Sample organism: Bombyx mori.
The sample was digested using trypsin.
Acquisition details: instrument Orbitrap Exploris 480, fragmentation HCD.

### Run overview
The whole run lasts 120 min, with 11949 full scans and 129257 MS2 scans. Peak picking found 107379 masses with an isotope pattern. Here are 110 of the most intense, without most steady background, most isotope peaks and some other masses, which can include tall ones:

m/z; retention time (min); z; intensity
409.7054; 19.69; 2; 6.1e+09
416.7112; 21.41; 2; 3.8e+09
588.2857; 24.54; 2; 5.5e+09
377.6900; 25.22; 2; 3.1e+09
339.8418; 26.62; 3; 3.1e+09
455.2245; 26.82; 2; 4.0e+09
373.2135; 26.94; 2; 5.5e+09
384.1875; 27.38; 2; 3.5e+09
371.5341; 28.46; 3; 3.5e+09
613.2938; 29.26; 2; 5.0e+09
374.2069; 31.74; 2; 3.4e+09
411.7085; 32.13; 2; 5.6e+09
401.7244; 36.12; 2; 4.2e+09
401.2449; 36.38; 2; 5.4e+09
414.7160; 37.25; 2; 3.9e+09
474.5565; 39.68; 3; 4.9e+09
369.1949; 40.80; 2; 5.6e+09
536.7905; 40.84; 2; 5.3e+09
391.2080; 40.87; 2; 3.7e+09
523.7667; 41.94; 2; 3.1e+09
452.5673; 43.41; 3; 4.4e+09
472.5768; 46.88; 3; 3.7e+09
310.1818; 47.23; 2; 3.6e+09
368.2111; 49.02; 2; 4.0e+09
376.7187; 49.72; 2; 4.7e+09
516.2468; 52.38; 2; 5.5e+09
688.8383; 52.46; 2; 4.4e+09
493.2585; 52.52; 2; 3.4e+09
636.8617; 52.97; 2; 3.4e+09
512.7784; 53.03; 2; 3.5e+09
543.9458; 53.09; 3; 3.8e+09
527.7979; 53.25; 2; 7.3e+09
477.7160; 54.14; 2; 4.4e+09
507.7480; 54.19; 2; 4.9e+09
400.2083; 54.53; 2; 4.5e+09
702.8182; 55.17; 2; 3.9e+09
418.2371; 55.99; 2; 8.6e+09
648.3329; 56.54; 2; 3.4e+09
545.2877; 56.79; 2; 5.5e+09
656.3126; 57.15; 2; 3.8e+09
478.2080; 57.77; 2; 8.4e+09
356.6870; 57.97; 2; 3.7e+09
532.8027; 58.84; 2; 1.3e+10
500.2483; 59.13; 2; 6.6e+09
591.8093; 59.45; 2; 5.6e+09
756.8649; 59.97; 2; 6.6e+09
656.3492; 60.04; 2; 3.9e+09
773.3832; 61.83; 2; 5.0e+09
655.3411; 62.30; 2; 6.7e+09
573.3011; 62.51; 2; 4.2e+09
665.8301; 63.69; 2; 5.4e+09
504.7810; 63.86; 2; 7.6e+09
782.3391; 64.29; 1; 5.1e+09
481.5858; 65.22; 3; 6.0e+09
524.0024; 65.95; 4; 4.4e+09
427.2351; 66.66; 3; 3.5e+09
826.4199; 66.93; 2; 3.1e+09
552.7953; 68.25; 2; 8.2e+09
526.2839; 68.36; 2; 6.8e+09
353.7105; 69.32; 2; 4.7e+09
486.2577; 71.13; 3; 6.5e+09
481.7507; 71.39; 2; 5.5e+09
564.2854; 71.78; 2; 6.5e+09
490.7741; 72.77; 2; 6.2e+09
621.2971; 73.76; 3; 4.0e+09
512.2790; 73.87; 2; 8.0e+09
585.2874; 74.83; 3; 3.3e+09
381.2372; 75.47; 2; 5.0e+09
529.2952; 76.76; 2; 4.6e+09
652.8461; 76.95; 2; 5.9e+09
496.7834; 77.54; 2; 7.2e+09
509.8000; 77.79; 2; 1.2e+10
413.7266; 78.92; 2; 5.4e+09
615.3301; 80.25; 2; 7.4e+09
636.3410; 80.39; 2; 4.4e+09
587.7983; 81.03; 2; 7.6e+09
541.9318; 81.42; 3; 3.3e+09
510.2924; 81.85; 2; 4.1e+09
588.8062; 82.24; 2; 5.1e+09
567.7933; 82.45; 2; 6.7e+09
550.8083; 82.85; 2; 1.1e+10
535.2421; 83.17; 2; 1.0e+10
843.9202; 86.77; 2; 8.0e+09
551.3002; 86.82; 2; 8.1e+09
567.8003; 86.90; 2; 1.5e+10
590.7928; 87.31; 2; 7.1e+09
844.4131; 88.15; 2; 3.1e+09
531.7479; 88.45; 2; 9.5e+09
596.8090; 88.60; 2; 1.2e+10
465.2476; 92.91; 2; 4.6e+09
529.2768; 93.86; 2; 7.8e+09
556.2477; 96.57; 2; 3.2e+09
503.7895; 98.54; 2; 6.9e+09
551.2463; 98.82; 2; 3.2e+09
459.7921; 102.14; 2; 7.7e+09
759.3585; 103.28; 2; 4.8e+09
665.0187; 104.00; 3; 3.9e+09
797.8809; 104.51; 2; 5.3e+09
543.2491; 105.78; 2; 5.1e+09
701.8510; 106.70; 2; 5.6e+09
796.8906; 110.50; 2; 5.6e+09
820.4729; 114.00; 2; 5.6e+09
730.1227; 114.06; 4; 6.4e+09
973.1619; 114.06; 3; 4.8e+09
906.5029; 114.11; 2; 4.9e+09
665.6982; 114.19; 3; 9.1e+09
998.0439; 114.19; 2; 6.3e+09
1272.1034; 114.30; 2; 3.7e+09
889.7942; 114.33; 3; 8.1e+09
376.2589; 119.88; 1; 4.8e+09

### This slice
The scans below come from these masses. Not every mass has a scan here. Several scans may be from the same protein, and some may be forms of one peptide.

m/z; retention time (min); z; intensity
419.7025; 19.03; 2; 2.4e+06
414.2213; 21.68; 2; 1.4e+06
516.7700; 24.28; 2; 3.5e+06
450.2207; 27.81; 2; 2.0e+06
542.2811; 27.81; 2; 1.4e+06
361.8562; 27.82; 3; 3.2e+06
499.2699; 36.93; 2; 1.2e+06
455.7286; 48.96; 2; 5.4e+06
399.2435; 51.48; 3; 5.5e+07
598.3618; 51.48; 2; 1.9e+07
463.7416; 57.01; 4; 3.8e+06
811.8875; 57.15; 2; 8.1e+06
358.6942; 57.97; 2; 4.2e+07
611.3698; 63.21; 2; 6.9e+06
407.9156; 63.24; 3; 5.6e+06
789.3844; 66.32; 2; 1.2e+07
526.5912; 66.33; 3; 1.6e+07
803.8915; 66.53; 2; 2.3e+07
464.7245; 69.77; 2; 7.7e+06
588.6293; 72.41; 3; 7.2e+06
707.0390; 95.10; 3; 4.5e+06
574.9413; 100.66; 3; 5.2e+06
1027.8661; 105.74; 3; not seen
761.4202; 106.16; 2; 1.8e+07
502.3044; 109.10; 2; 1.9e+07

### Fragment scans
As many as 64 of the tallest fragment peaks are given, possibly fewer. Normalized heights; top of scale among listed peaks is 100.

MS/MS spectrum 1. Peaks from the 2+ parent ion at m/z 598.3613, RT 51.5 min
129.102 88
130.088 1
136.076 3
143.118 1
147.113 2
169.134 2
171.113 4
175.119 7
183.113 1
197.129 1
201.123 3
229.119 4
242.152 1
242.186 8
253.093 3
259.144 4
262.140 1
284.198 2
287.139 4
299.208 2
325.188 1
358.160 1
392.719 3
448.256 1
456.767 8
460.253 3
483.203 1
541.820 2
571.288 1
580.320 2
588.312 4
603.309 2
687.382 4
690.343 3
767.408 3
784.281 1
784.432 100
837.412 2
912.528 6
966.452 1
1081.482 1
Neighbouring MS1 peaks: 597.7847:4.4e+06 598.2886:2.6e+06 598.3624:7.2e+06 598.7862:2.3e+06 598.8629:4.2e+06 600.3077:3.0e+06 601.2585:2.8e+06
Best hit: LGLKPVQGVER (firm)
Fragment annotation: 143.118 a2 | 169.134 internal PV-CO | 171.113 b2 | 175.119 y1 | 197.129 internal PV | 242.186 internal LK | 284.198 b3 | 287.139 y2-NH3 | 299.208 internal GLK | 325.188 internal PVQ | 392.719 y7++ | 448.256 y8-NH3++ | 456.767 y8++ | 460.253 y4 | 541.820 y10++ | 571.288 y5-NH3 | 588.312 y5 | 687.382 y6 | 767.408 y7-NH3 | 784.432 y7 | 912.528 y8
Looks chimeric with: LDEFSGANVDK/2 at m/z 597.79, with 147.113 y1 | 229.119 b2 | 262.140 y2 | 358.160 b3 | 603.309 y6 | 690.343 y7 | 837.412 y8 | 966.452 y9 | 1081.482 y10

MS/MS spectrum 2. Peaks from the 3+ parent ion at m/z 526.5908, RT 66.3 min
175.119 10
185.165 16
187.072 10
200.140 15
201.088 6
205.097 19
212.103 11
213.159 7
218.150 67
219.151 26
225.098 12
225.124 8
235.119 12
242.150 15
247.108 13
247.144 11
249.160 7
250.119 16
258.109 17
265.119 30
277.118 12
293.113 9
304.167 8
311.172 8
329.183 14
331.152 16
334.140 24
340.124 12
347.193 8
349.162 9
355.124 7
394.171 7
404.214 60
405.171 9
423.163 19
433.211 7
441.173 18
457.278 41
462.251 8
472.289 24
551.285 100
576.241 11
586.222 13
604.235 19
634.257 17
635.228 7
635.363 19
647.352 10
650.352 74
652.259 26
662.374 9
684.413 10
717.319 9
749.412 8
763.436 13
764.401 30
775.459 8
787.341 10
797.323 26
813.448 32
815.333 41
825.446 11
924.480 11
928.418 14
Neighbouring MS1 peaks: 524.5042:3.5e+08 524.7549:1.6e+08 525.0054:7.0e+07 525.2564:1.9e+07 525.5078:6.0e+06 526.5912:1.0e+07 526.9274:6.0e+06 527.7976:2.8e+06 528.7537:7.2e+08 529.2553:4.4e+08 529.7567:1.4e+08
Best hit: NPHSDTYIVFGEAK (firm)
Fragment annotation: 185.165 internal IV-CO | 187.072 internal GE | 200.140 y2-H2O | 201.088 internal EA | 205.097 internal FG | 212.103 b2 | 213.159 internal IV | 218.150 y2 | 219.151 internal VF-CO | 225.098 internal HS | 235.119 internal PH | 247.108 internal TY-H2O | 247.144 internal VF | 258.109 internal GEA | 265.119 internal TY | 304.167 internal VFG | 329.183 y3-H2O | 331.152 b3-H2O | 334.140 internal FGE | 340.124 internal HSD | 347.193 y3 | 349.162 b3 | 404.214 y4 | 433.211 internal VFGE | 441.173 internal HSDT | 551.285 y5 | 634.257 b6-H2O | 650.352 y6 | 763.436 y7 | 787.341 a7 | 797.323 b7-H2O | 815.333 b7 | 928.418 b8

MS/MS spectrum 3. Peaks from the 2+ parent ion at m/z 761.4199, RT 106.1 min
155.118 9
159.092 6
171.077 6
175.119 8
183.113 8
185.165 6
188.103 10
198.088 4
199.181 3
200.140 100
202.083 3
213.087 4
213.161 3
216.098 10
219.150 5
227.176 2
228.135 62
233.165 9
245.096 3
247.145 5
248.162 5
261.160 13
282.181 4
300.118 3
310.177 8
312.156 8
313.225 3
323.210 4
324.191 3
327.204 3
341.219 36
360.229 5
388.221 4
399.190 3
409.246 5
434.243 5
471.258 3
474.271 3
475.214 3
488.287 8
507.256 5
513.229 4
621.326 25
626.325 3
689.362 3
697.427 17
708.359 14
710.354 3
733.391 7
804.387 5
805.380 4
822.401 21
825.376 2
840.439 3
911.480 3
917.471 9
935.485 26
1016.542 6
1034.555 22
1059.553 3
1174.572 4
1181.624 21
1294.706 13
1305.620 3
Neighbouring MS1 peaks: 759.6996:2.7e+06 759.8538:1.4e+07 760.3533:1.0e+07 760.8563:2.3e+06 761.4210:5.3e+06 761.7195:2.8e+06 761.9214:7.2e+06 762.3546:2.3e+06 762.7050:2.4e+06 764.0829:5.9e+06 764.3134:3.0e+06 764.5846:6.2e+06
Best hit: NILFVINSPDVYK (firm)
Fragment annotation: 185.165 internal VI-CO | 199.181 internal IL-CO | 200.140 a2 | 202.083 internal NS | 213.087 internal PD | 213.161 internal VI | 219.150 internal FV-CO | 227.176 internal IL | 228.135 b2 | 233.165 internal LF-CO | 247.145 internal FV | 261.160 internal LF | 300.118 internal SPD | 310.177 y2 | 312.156 internal PDV | 313.225 a3 | 323.210 b3-H2O | 324.191 b3-NH3 | 327.204 internal VIN | 341.219 b3 | 360.229 internal LFV | 399.190 internal SPDV | 409.246 y3 | 471.258 b4-NH3 | 474.271 internal FVIN | 488.287 b4 | 621.326 y5 | 708.359 y6 | 804.387 y7-H2O | 805.380 y7-NH3 | 822.401 y7 | 917.471 y8-H2O | 935.485 y8 | 1016.542 y9-H2O | 1034.555 y9 | 1181.624 y10 | 1294.706 y11

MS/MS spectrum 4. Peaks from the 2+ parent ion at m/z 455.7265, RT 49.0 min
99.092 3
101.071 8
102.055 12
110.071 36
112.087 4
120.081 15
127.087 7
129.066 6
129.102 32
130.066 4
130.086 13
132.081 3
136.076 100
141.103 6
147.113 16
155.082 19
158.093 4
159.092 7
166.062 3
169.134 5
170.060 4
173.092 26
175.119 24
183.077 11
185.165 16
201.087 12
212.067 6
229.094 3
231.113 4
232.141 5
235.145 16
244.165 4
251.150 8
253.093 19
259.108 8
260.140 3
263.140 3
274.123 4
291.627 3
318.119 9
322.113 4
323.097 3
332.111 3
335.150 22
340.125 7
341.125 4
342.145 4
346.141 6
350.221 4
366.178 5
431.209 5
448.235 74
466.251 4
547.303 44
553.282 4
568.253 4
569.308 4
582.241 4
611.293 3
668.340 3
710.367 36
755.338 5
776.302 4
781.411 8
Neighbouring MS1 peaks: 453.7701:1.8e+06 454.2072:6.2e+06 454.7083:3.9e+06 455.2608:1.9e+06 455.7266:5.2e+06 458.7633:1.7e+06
Best hit: EAYVLC[Carbamidomethyl]R (firm)
Fragment annotation: 102.055 a1 | 112.087 immonium R-NH3 | 136.076 immonium Y | 158.093 y1-NH3 | 173.092 a2 | 175.119 y1 | 183.077 b2-H2O | 201.087 b2 | 235.145 internal YV-CO | 263.140 internal YV | 274.123 internal LC[Carbamidomethyl] | 335.150 y2 | 346.141 b3-H2O | 431.209 y3-NH3 | 448.235 y3 | 547.303 y4 | 710.367 y5 | 781.411 y6

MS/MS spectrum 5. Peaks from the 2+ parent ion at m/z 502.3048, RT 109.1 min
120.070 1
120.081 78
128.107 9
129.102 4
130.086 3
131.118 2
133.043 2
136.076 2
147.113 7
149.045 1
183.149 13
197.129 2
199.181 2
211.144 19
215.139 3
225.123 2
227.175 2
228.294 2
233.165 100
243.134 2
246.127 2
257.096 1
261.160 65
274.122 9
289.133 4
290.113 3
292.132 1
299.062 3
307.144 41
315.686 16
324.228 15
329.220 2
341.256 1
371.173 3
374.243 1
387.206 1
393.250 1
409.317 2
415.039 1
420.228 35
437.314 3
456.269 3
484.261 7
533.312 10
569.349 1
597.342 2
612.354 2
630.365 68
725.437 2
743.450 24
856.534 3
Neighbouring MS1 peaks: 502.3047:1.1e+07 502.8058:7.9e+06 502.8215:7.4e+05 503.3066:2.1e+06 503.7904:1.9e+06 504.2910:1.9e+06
Best hit: FLLPILC[Carbamidomethyl]K (firm)
Fragment annotation: 120.081 immonium F | 129.102 y1-H2O | 130.086 y1-NH3 | 133.043 immonium C(cam) | 147.113 y1 | 183.149 internal LP-CO | 199.181 internal LL-CO | 211.144 internal LP | 227.175 internal LL | 233.165 a2 | 246.127 internal LC[Carbamidomethyl]-CO | 261.160 b2 | 274.122 internal LC[Carbamidomethyl] | 289.133 y2-H2O | 307.144 y2 | 315.686 y5++ | 324.228 internal LLP | 374.243 b3 | 387.206 internal ILC[Carbamidomethyl] | 420.228 y3 | 437.314 internal LLPI | 484.261 internal PILC[Carbamidomethyl] | 533.312 y4 | 630.365 y5 | 743.450 y6 | 856.534 y7

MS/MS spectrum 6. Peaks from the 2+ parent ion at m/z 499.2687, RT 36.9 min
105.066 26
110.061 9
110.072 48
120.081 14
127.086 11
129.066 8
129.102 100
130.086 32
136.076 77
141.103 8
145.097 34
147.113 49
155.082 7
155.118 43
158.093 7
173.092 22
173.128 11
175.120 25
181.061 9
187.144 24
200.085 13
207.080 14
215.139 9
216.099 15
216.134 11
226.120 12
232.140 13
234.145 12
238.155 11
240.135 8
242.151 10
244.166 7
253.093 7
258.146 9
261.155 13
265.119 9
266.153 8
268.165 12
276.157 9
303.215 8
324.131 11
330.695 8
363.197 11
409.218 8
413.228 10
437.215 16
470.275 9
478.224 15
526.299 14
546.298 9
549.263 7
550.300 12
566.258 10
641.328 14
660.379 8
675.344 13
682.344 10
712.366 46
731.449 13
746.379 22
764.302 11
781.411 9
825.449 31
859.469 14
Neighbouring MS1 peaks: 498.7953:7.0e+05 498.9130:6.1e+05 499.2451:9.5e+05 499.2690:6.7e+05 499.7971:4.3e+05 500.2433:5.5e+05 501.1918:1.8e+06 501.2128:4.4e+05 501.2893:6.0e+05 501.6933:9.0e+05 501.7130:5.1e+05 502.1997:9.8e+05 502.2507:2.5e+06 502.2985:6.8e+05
Best hit: ATLADHIEK (firm)
Fragment annotation: 110.072 immonium H | 129.102 y1-H2O | 130.086 y1-NH3 | 145.097 a2 | 147.113 y1 | 155.082 b2-H2O | 173.092 b2 | 258.146 y2-H2O | 268.165 b3-H2O | 276.157 y2 | 324.131 internal ADH | 413.228 y7++ | 437.215 internal LADH | 526.299 y4 | 641.328 y5 | 712.366 y6 | 825.449 y7

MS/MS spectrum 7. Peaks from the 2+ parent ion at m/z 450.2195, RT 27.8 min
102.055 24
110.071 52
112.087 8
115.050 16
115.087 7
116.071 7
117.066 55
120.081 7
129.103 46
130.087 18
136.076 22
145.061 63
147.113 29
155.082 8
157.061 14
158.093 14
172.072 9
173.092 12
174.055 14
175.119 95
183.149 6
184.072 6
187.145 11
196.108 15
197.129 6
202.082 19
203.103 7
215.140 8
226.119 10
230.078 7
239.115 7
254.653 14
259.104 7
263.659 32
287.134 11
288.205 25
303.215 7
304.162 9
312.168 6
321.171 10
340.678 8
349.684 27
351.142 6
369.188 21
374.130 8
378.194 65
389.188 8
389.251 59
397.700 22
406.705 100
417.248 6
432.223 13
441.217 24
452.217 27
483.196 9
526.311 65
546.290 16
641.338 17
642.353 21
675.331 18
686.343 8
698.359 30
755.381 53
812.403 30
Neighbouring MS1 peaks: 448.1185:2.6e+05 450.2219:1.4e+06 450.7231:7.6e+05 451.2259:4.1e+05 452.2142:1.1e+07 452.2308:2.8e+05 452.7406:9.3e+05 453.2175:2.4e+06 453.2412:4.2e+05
Best hit: SGGGDHTLR (firm)
Fragment annotation: 110.071 immonium H | 112.087 immonium R-NH3 | 115.050 internal GG | 117.066 a2 | 145.061 b2 | 158.093 y1-NH3 | 172.072 internal GGG | 175.119 y1 | 184.072 b3-H2O | 187.145 internal TL-CO | 197.129 internal TL-H2O | 202.082 b3 | 215.140 internal TL | 230.078 internal GGD | 239.115 internal HT | 254.653 y4-H2O++ | 259.104 b4 | 263.659 y4++ | 288.205 y2 | 312.168 y5-H2O++ | 321.171 y5++ | 340.678 y6-H2O++ | 349.684 y6++ | 369.188 y7-H2O++ | 374.130 b5 | 378.194 y7++ | 389.251 y3 | 397.700 y8-H2O++ | 406.705 y8++ | 441.217 parent-H2O++ | 526.311 y4 | 641.338 y5 | 698.359 y6 | 755.381 y7 | 812.403 y8

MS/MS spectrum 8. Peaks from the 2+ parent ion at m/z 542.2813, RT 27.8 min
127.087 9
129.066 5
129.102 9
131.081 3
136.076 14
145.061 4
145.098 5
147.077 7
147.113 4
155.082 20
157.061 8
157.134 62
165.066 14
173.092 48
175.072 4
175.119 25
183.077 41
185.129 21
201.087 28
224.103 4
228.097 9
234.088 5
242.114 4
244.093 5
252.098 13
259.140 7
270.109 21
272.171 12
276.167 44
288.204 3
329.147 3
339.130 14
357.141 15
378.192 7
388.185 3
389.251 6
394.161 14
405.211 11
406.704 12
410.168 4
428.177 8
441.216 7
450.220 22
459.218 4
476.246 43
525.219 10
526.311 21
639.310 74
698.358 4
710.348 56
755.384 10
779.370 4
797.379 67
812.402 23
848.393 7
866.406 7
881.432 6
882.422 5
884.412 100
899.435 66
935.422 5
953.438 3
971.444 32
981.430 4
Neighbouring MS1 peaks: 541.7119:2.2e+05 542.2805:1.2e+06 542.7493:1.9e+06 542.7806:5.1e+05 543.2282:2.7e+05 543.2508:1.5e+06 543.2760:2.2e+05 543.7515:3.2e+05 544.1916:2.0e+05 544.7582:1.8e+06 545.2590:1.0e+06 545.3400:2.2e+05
Relative to scan 7, this peptide measures about 184.12 Da heavier. The two peak together, so the shorter may have broken off the longer in the ion source. Shared peaks include scan 7's y2, y3, y4, y6, y7, y7++, y8 and y8++.
Best hit: ALSGGGDHTLR (firm)
Fragment annotation: 157.134 a2 | 175.119 y1 | 185.129 b2 | 288.204 y2 | 378.192 y7++ | 389.251 y3 | 406.704 y8++ | 441.216 y9-H2O++ | 450.220 y9++ | 526.311 y4 | 698.358 y6 | 755.384 y7 | 812.402 y8 | 899.435 y9

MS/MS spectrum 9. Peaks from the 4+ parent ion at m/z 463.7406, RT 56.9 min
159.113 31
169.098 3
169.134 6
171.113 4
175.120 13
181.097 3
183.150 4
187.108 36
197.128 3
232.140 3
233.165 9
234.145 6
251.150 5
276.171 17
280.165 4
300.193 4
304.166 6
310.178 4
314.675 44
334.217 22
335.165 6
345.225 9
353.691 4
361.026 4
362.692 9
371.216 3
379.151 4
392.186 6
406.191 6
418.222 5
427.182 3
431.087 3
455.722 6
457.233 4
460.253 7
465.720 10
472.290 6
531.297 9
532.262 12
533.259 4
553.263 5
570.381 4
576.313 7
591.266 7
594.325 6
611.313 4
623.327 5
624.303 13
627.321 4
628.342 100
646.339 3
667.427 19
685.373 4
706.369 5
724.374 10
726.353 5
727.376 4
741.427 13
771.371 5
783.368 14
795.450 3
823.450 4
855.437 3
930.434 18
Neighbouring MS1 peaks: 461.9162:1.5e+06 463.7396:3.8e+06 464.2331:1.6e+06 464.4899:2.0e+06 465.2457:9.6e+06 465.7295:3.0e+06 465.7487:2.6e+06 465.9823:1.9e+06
Best hit: VPTRPGNTVFGGHNWGR (firm)
Fragment annotation: 169.134 a2 | 175.120 y1 | 197.128 b2 | 232.140 y2 | 276.171 b5++ | 280.165 b3-H2O | 304.166 internal VFG | 335.165 y5++ | 392.186 y7++ | 418.222 y3 | 465.720 y8++ | 532.262 y4 | 623.327 internal PTRPGN | 726.353 y6 | 783.368 y7 | 795.450 a8 | 823.450 b8 | 930.434 y8

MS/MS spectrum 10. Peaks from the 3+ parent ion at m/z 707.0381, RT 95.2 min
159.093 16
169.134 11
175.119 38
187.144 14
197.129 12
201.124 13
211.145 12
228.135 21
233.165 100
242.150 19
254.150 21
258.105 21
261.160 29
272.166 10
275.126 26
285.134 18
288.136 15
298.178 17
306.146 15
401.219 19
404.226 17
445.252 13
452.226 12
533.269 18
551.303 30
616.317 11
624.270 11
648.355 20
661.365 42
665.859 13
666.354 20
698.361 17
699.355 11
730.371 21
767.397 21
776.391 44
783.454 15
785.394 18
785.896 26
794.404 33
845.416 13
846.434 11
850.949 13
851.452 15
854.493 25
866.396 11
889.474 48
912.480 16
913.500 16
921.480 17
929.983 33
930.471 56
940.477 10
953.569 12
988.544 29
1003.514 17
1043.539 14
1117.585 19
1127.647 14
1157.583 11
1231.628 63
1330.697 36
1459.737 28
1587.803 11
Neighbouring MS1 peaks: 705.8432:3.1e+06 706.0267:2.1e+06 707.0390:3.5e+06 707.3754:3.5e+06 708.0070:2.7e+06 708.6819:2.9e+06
Best hit: IFGTIQEVNEVLDKEQTR (firm)
Fragment annotation: 175.119 y1 | 233.165 a2 | 242.150 internal IQ | 261.160 b2 | 288.136 internal FGT-H2O | 306.146 internal FGT | 401.219 b4-H2O | 404.226 y3 | 533.269 y4 | 616.317 y10++ | 661.365 y5 | 665.859 y11++ | 730.371 y12++ | 776.391 y6 | 785.394 y13-H2O++ | 785.896 y13-NH3++ | 794.404 y13++ | 850.949 y14++ | 851.452 y14++ isotope | 889.474 y7 | 929.983 y16++ | 988.544 y8 | 1003.514 y17++ | 1117.585 y9 | 1231.628 y10 | 1330.697 y11 | 1459.737 y12 | 1587.803 y13

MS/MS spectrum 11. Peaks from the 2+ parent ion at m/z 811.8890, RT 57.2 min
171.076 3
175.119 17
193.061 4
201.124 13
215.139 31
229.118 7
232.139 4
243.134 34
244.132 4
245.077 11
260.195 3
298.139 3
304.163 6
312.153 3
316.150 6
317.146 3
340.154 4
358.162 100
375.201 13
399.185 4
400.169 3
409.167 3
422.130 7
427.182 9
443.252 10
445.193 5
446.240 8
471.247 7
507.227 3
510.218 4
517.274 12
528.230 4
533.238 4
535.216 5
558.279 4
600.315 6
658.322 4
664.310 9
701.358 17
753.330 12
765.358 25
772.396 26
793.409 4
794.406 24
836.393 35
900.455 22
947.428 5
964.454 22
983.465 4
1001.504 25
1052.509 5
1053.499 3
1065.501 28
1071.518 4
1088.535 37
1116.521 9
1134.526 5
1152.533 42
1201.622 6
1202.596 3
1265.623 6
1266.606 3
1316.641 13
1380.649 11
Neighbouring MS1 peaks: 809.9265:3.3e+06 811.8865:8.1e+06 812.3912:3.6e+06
Best hit: IEDLSTQATM[Oxidation]AAAER (firm)
Fragment annotation: 175.119 y1 | 201.124 internal LS | 215.139 a2 | 229.118 internal DL | 243.134 b2 | 245.077 internal ED | 298.139 internal DLS-H2O | 304.163 y2 | 316.150 internal DLS | 317.146 internal STQ | 340.154 b3-H2O | 358.162 b3 | 375.201 y3 | 443.252 a4 | 445.193 internal EDLS | 446.240 y4 | 471.247 b4 | 517.274 y5 | 558.279 b5 | 600.315 y6-CH4SO | 664.310 y6 | 701.358 y7-CH4SO | 765.358 y7 | 772.396 y8-CH4SO | 836.393 y8 | 900.455 y9-CH4SO | 947.428 y9-NH3 | 964.454 y9 | 1001.504 y10-CH4SO | 1065.501 y10 | 1088.535 y11-CH4SO | 1134.526 y11-H2O | 1152.533 y11 | 1201.622 y12-CH4SO | 1265.623 y12 | 1316.641 y13-CH4SO | 1380.649 y13

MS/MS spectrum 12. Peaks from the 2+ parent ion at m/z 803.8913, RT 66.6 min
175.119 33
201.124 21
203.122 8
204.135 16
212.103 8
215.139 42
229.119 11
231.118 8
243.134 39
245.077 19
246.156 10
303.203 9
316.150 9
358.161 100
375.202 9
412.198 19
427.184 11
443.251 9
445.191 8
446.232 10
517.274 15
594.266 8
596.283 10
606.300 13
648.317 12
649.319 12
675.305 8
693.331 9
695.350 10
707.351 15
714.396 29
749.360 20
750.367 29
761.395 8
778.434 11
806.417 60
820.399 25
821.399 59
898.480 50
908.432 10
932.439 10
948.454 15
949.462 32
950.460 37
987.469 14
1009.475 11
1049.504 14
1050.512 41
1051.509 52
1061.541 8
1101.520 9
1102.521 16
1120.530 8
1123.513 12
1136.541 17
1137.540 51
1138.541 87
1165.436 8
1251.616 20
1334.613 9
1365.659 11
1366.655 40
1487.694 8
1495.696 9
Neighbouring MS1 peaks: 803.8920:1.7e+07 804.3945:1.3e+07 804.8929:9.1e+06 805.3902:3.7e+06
Against scan 11, this peptide measures about 16.00 Da lighter. Shared peaks include scan 11's b2, b3, y1, y3, y4 and y5. Moved by the same mass: scan 11's y6 to 648.317, y7 to 749.360, y8 to 820.399, y9 to 948.454, y10 to 1049.504.
Best hit: IEDLSTQATMAAAER (firm)
Fragment annotation: 175.119 y1 | 215.139 a2 | 243.134 b2 | 316.150 internal DLS | 358.161 b3 | 375.202 y3 | 445.191 internal EDLS | 446.232 y4 | 517.274 y5 | 648.317 y6 | 749.360 y7 | 820.399 y8 | 948.454 y9 | 1049.504 y10 | 1136.541 y11

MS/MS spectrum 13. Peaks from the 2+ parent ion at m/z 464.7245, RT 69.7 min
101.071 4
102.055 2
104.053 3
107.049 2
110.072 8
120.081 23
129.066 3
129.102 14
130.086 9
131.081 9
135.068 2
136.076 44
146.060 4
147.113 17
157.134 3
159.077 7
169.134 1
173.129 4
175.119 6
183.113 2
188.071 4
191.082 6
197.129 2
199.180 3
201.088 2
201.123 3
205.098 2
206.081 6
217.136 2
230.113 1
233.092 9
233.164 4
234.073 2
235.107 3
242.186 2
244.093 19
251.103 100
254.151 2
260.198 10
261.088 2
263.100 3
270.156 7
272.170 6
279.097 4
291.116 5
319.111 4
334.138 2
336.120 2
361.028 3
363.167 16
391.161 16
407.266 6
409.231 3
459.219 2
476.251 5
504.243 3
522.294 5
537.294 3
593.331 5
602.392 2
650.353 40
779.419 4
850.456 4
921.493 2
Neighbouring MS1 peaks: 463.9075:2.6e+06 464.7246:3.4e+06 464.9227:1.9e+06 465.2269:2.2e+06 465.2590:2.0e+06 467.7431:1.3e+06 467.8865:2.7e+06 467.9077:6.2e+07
Best hit: DYGADFIK (firm)
Fragment annotation: 101.071 internal GA-CO | 120.081 immonium F | 129.066 internal GA | 129.102 y1-H2O | 130.086 y1-NH3 | 136.076 immonium Y | 147.113 y1 | 242.186 y2-H2O | 244.093 internal GAD | 251.103 a2 | 260.198 y2 | 261.088 b2-H2O | 279.097 b2 | 334.138 internal ADF | 336.120 b3 | 391.161 internal GADF | 407.266 y3 | 522.294 y4 | 593.331 y5 | 650.353 y6
Looks chimeric with: SAILSAAELQHPR/3 at m/z 464.92, with 159.077 b2 | 175.119 y1 | 272.170 y2 | 409.231 y3 | 537.294 y4 | 779.419 y6 | 850.456 y7 | 921.493 y8

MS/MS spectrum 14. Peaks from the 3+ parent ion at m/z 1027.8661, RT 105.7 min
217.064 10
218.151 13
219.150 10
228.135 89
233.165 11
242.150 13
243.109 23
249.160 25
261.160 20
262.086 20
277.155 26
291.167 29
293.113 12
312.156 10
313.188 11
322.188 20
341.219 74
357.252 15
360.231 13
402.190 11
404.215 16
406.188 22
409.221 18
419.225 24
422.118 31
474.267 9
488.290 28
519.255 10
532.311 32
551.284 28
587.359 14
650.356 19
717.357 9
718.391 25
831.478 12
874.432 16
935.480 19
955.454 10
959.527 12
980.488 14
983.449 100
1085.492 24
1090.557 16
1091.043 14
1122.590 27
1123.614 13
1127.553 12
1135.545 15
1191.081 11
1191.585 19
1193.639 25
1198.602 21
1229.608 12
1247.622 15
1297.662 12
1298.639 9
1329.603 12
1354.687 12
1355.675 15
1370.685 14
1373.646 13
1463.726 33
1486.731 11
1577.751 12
Best hit: NILFVINSPDVYKNPHSDTYIVFGEAK isolated at M+1 (firm)
Fragment annotation: 218.151 y2 | 228.135 b2 | 312.156 internal PDV | 341.219 b3 | 360.231 internal LFV | 404.215 y4 | 488.290 b4 | 551.284 y5 | 587.359 b5 | 650.356 y6 | 717.357 internal PDVYKN | 1090.557 y19++ | 1191.081 y21++ | 1191.585 y21++ isotope | 1229.608 y11 | 1247.622 y22++ | 1370.685 y24++ | 1463.726 y13 | 1577.751 y14

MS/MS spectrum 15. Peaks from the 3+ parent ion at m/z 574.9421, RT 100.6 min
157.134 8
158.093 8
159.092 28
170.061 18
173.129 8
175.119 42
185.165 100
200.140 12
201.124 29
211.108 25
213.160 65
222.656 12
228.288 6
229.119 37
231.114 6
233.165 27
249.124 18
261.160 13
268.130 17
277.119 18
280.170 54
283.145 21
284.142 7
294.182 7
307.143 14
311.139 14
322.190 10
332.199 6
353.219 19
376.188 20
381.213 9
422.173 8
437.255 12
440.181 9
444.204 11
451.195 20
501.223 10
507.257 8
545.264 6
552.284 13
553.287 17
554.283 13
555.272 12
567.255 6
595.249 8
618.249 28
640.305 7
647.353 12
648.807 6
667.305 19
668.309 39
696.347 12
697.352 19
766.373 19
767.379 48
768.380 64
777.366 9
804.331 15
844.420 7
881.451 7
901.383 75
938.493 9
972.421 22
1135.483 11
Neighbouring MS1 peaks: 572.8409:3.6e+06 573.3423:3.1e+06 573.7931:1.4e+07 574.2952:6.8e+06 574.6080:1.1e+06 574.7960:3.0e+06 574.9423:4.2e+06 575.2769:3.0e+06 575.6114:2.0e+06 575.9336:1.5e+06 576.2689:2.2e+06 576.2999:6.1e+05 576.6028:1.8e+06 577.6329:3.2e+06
Best hit: not identified

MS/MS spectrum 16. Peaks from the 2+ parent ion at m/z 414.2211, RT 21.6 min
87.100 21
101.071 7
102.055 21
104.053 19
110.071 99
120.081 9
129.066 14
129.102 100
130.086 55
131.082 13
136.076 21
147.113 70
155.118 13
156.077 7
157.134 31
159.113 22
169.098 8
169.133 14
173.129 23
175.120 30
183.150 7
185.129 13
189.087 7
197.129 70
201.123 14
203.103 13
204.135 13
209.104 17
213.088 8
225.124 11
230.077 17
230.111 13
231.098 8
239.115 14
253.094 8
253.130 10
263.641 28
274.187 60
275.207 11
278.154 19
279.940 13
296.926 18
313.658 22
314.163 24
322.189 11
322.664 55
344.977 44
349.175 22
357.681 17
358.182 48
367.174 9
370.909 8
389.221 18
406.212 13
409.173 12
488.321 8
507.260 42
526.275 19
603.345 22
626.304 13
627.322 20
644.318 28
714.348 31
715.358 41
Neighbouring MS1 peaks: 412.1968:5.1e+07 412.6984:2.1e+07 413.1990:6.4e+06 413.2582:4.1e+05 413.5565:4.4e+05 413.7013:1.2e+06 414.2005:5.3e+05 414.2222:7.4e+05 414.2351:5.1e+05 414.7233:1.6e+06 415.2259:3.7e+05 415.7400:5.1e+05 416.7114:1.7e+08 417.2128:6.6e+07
Best hit: LSTHDVR (firm)
Fragment annotation: 110.071 immonium H | 173.129 a2 | 175.120 y1 | 201.123 b2 | 263.641 y4++ | 274.187 y2 | 314.163 y5++ | 357.681 y6++ | 389.221 y3 | 526.275 y4 | 627.322 y5 | 714.348 y6

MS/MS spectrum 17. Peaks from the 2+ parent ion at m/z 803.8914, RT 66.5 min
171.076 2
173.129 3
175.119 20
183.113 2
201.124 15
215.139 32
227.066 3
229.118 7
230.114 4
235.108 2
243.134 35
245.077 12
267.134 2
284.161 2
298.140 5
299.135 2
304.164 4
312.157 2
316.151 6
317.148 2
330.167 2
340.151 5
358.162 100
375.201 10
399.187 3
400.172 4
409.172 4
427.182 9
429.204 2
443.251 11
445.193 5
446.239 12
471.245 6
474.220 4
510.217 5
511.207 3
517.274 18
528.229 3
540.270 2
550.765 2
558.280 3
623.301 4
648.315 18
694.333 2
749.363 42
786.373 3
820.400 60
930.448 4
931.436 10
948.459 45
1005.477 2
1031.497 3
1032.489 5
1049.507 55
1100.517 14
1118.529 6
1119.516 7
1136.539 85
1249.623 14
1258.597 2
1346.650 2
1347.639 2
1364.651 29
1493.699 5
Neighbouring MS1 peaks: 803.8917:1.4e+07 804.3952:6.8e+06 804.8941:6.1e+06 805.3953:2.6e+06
The same precursor as scan 12 and at about the same time. Shared peaks include scan 12's y4, y5, y6, y7, y8, y9, y10 and y11.
Best hit: IEDLSTQATMAAAER (firm)
Fragment annotation: 173.129 internal LS-CO | 175.119 y1 | 183.113 internal LS-H2O | 201.124 internal LS | 215.139 a2 | 227.066 internal ED-H2O | 229.118 internal DL | 230.114 internal TQ | 243.134 b2 | 245.077 internal ED | 298.140 internal DLS-H2O | 299.135 internal STQ-H2O | 304.164 y2 | 316.151 internal DLS | 317.148 internal STQ | 330.167 a3 | 340.151 b3-H2O | 358.162 b3 | 375.201 y3 | 443.251 a4 | 445.193 internal EDLS | 446.239 y4 | 471.245 b4 | 517.274 y5 | 540.270 b5-H2O | 558.280 b5 | 648.315 y6 | 749.363 y7 | 820.400 y8 | 930.448 y9-H2O | 931.436 y9-NH3 | 948.459 y9 | 1031.497 y10-H2O | 1032.489 y10-NH3 | 1049.507 y10 | 1118.529 y11-H2O | 1119.516 y11-NH3 | 1136.539 y11 | 1249.623 y12 | 1346.650 y13-H2O | 1364.651 y13 | 1493.699 y14

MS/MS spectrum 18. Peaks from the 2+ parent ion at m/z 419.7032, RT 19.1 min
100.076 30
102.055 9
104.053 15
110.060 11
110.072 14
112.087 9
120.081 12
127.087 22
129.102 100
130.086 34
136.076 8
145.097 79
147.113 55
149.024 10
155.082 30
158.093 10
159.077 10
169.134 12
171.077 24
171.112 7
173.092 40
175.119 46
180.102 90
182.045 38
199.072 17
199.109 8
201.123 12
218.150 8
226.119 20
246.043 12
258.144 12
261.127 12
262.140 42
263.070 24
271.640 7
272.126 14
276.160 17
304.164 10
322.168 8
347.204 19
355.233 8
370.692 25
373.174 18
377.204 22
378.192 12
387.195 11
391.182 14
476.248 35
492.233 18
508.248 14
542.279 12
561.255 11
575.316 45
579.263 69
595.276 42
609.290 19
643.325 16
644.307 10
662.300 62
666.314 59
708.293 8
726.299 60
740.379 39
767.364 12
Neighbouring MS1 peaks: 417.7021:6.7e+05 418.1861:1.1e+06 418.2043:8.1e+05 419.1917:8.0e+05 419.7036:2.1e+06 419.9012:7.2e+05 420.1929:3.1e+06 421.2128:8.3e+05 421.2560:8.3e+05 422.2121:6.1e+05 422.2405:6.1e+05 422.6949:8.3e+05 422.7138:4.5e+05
Best hit: ATASMTEK (firm)
Fragment annotation: 102.055 immonium E | 104.053 immonium M | 129.102 y1-H2O | 130.086 y1-NH3 | 145.097 a2 | 147.113 y1 | 155.082 b2-H2O | 173.092 b2 | 226.119 b3-H2O | 258.144 y2-H2O | 276.160 y2 | 377.204 y3 | 508.248 y4 | 595.276 y5 | 666.314 y6 | 767.364 y7

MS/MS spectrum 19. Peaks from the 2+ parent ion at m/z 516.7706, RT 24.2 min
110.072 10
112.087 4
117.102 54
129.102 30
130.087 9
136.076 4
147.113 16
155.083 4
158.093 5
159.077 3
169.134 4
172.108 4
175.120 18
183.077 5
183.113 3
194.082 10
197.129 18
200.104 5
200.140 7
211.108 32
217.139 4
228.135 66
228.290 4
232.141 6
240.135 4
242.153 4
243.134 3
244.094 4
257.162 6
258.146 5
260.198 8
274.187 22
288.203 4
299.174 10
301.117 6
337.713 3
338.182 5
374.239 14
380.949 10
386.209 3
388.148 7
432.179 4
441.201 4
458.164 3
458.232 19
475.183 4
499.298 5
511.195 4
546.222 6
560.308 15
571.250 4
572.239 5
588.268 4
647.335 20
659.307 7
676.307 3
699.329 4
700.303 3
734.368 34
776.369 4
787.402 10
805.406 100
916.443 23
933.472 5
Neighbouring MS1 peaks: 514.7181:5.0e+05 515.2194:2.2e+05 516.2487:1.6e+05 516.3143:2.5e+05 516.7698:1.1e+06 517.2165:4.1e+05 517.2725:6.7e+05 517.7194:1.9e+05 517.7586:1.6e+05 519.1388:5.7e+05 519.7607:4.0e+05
Best hit: VQASSGENIK (firm)
Fragment annotation: 129.102 y1-H2O | 130.087 y1-NH3 | 147.113 y1 | 159.077 internal AS | 172.108 internal QA-CO | 200.104 internal QA | 200.140 a2 | 211.108 b2-NH3 | 228.135 b2 | 244.094 internal EN | 260.198 y2 | 299.174 b3 | 301.117 internal GEN | 374.239 y3 | 386.209 b4 | 388.148 internal SGEN | 458.232 y9-H2O++ | 560.308 y5 | 647.335 y6 | 659.307 b7 | 734.368 y7 | 787.402 y8-H2O | 805.406 y8 | 916.443 y9-NH3 | 933.472 y9

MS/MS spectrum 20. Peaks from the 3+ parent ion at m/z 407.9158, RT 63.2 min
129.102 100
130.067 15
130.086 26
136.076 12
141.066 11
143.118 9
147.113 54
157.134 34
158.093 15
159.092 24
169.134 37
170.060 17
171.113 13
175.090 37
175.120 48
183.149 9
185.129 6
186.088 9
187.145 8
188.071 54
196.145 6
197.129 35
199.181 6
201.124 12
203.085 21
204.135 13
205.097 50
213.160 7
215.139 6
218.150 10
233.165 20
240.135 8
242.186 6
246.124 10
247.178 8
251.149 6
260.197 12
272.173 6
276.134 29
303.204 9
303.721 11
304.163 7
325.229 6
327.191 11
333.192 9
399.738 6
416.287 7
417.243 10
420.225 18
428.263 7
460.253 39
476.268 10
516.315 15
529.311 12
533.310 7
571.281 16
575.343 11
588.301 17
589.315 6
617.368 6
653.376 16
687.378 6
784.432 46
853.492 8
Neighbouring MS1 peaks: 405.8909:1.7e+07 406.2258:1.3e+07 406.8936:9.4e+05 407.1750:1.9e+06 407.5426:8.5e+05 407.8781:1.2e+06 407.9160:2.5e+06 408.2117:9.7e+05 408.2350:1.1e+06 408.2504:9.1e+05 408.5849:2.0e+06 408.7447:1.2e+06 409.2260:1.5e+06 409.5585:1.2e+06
Compared with scan 1, this peptide measures about 26.02 Da heavier. Recurring here: scan 1's y1, y4, y6 and y7. Moved by the same mass: that scan's b2 to 197.129.
Best hit: [Delta:H(2)C(2)]-LGLKPVQGVER (good)
Fragment annotation: 158.093 y1-NH3 | 169.134 a2 | 175.120 y1 | 197.129 b2 | 304.163 y2 | 460.253 y4 | 533.310 y10-NH3++ | 571.281 y5-NH3 | 687.378 y6 | 784.432 y7

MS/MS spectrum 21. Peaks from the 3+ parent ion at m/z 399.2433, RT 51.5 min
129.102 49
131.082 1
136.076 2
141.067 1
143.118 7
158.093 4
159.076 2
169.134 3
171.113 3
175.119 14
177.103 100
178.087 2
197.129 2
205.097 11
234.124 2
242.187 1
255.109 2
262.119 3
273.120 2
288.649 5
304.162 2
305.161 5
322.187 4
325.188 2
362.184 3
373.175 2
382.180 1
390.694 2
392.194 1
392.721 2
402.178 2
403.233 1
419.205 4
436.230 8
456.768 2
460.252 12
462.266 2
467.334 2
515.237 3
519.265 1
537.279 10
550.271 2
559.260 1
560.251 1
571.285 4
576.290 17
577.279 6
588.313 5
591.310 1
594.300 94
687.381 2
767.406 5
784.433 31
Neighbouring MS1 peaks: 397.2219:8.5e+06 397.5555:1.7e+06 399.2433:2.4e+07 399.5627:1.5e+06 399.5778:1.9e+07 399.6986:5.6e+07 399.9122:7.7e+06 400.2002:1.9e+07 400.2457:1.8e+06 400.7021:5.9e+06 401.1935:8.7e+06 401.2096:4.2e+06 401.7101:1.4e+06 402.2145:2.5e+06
The same neutral mass as scan 1, at another charge and at about the same time. Shared peaks include that scan's b2, y1, y4, y5, y6, y7, y7++ and y8++.
Best hit: LGLKPVQGVER (firm)
Fragment annotation: 143.118 a2 | 158.093 y1-NH3 | 171.113 b2 | 175.119 y1 | 304.162 y2 | 325.188 internal PVQ | 392.721 y7++ | 403.233 y3 | 456.768 y8++ | 460.252 y4 | 571.285 y5-NH3 | 588.313 y5 | 687.381 y6 | 767.406 y7-NH3 | 784.433 y7

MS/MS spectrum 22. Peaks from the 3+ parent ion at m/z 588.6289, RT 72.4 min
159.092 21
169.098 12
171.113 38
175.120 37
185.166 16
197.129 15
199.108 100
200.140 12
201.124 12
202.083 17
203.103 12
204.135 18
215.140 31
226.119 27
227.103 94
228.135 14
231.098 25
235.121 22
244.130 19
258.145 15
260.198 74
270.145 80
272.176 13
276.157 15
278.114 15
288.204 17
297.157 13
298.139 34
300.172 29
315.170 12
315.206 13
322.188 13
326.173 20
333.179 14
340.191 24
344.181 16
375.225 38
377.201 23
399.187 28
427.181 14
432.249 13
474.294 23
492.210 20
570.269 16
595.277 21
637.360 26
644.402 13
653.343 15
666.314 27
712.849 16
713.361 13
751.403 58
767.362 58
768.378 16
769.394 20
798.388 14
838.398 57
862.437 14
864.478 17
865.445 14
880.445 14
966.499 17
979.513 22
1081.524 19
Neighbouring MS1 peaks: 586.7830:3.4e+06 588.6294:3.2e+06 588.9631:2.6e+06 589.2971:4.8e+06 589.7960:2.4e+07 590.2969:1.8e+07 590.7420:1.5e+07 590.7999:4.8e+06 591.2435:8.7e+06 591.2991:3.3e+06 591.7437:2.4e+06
Against scan 18, the neutral mass is about 925.47 Da heavier. The peaks in common include that scan's y2, y3, y5, y6 and y7.
Best hit: PELTELDKATASMTEK (firm)
Fragment annotation: 199.108 a2 | 226.119 internal ATA-H2O | 227.103 b2 | 244.130 internal ATA | 258.145 y2-H2O | 276.157 y2 | 298.139 y5++ | 326.173 internal ELT-H2O | 340.191 b3 | 344.181 internal ELT | 377.201 y3 | 570.269 b5 | 595.277 y5 | 666.314 y6 | 712.849 y13++ | 767.362 y7 | 769.394 y14++ | 798.388 b7 | 838.398 y8 | 966.499 y9 | 979.513 b9-H2O | 1081.524 y10

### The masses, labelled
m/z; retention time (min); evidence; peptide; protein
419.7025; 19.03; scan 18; ATASMTEK; Nascent polypeptide associated complex protein alpha subunit (Q1HQ81)
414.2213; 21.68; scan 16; LSTHDVR; Gem-associated protein 5 (A0A8R2DLY2)
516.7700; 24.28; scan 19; VQASSGENIK; Gem-associated protein 5 (A0A8R2DLY2)
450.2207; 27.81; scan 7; SGGGDHTLR; Gem-associated protein 5 (A0A8R2DLY2)
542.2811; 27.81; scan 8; ALSGGGDHTLR; Gem-associated protein 5 (A0A8R2DLY2)
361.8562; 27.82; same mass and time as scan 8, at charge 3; ALSGGGDHTLR; Gem-associated protein 5 (A0A8R2DLY2)
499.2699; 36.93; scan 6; ATLADHIEK; Gem-associated protein 5 (A0A8R2DLY2)
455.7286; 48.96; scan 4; EAYVLC[Carbamidomethyl]R; Gem-associated protein 5 (A0A8R2DLY2)
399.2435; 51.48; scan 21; LGLKPVQGVER; Nascent polypeptide associated complex protein alpha subunit (Q1HQ81)
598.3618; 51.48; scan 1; LGLKPVQGVER; Nascent polypeptide associated complex protein alpha subunit (Q1HQ81)
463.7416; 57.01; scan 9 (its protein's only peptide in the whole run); VPTRPGNTVFGGHNWGR; Derlin (Q2F6B5) (rests on one peptide)
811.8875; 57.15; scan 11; IEDLSTQATM[Oxidation]AAAER; Nascent polypeptide associated complex protein alpha subunit (Q1HQ81)
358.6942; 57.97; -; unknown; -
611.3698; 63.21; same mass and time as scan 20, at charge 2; [Delta:H(2)C(2)]-LGLKPVQGVER; Nascent polypeptide associated complex protein alpha subunit (Q1HQ81)
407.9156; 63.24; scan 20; [Delta:H(2)C(2)]-LGLKPVQGVER; Nascent polypeptide associated complex protein alpha subunit (Q1HQ81)
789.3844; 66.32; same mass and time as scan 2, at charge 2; NPHSDTYIVFGEAK; Nascent polypeptide associated complex protein alpha subunit (Q1HQ81)
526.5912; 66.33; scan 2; NPHSDTYIVFGEAK; Nascent polypeptide associated complex protein alpha subunit (Q1HQ81)
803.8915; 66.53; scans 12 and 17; IEDLSTQATMAAAER; Nascent polypeptide associated complex protein alpha subunit (Q1HQ81)
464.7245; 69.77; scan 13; DYGADFIK; Gem-associated protein 5 (A0A8R2DLY2)
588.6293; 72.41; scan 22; PELTELDKATASMTEK; Nascent polypeptide associated complex protein alpha subunit (Q1HQ81)
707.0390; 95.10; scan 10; IFGTIQEVNEVLDKEQTR; Gem-associated protein 5 (A0A8R2DLY2)
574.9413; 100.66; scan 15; unknown; -
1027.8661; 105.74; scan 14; NILFVINSPDVYKNPHSDTYIVFGEAK isolated at M+1; Nascent polypeptide associated complex protein alpha subunit (Q1HQ81)
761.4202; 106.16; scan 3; NILFVINSPDVYK; Nascent polypeptide associated complex protein alpha subunit (Q1HQ81)
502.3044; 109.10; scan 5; FLLPILC[Carbamidomethyl]K; Gem-associated protein 5 (A0A8R2DLY2)

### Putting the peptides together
- Scans 1, 2, 3, 11, 12, 14, 17, 18, 20, 21 and 22: 7 peptides of Nascent polypeptide associated complex protein alpha subunit (732899, Q1HQ81). These scans cover residues 2-17, 76-86 and 94-135 of its 211 residues.
- Scans 4, 5, 6, 7, 8, 10, 13, 16 and 19: 9 peptides of Gem-associated protein 5 (A0A8R2DLY2). These scans cover residues 821-831, 891-898, 929-938, 958-983, 1073-1079, 1093-1099 and 1166-1174 of its 1226 residues.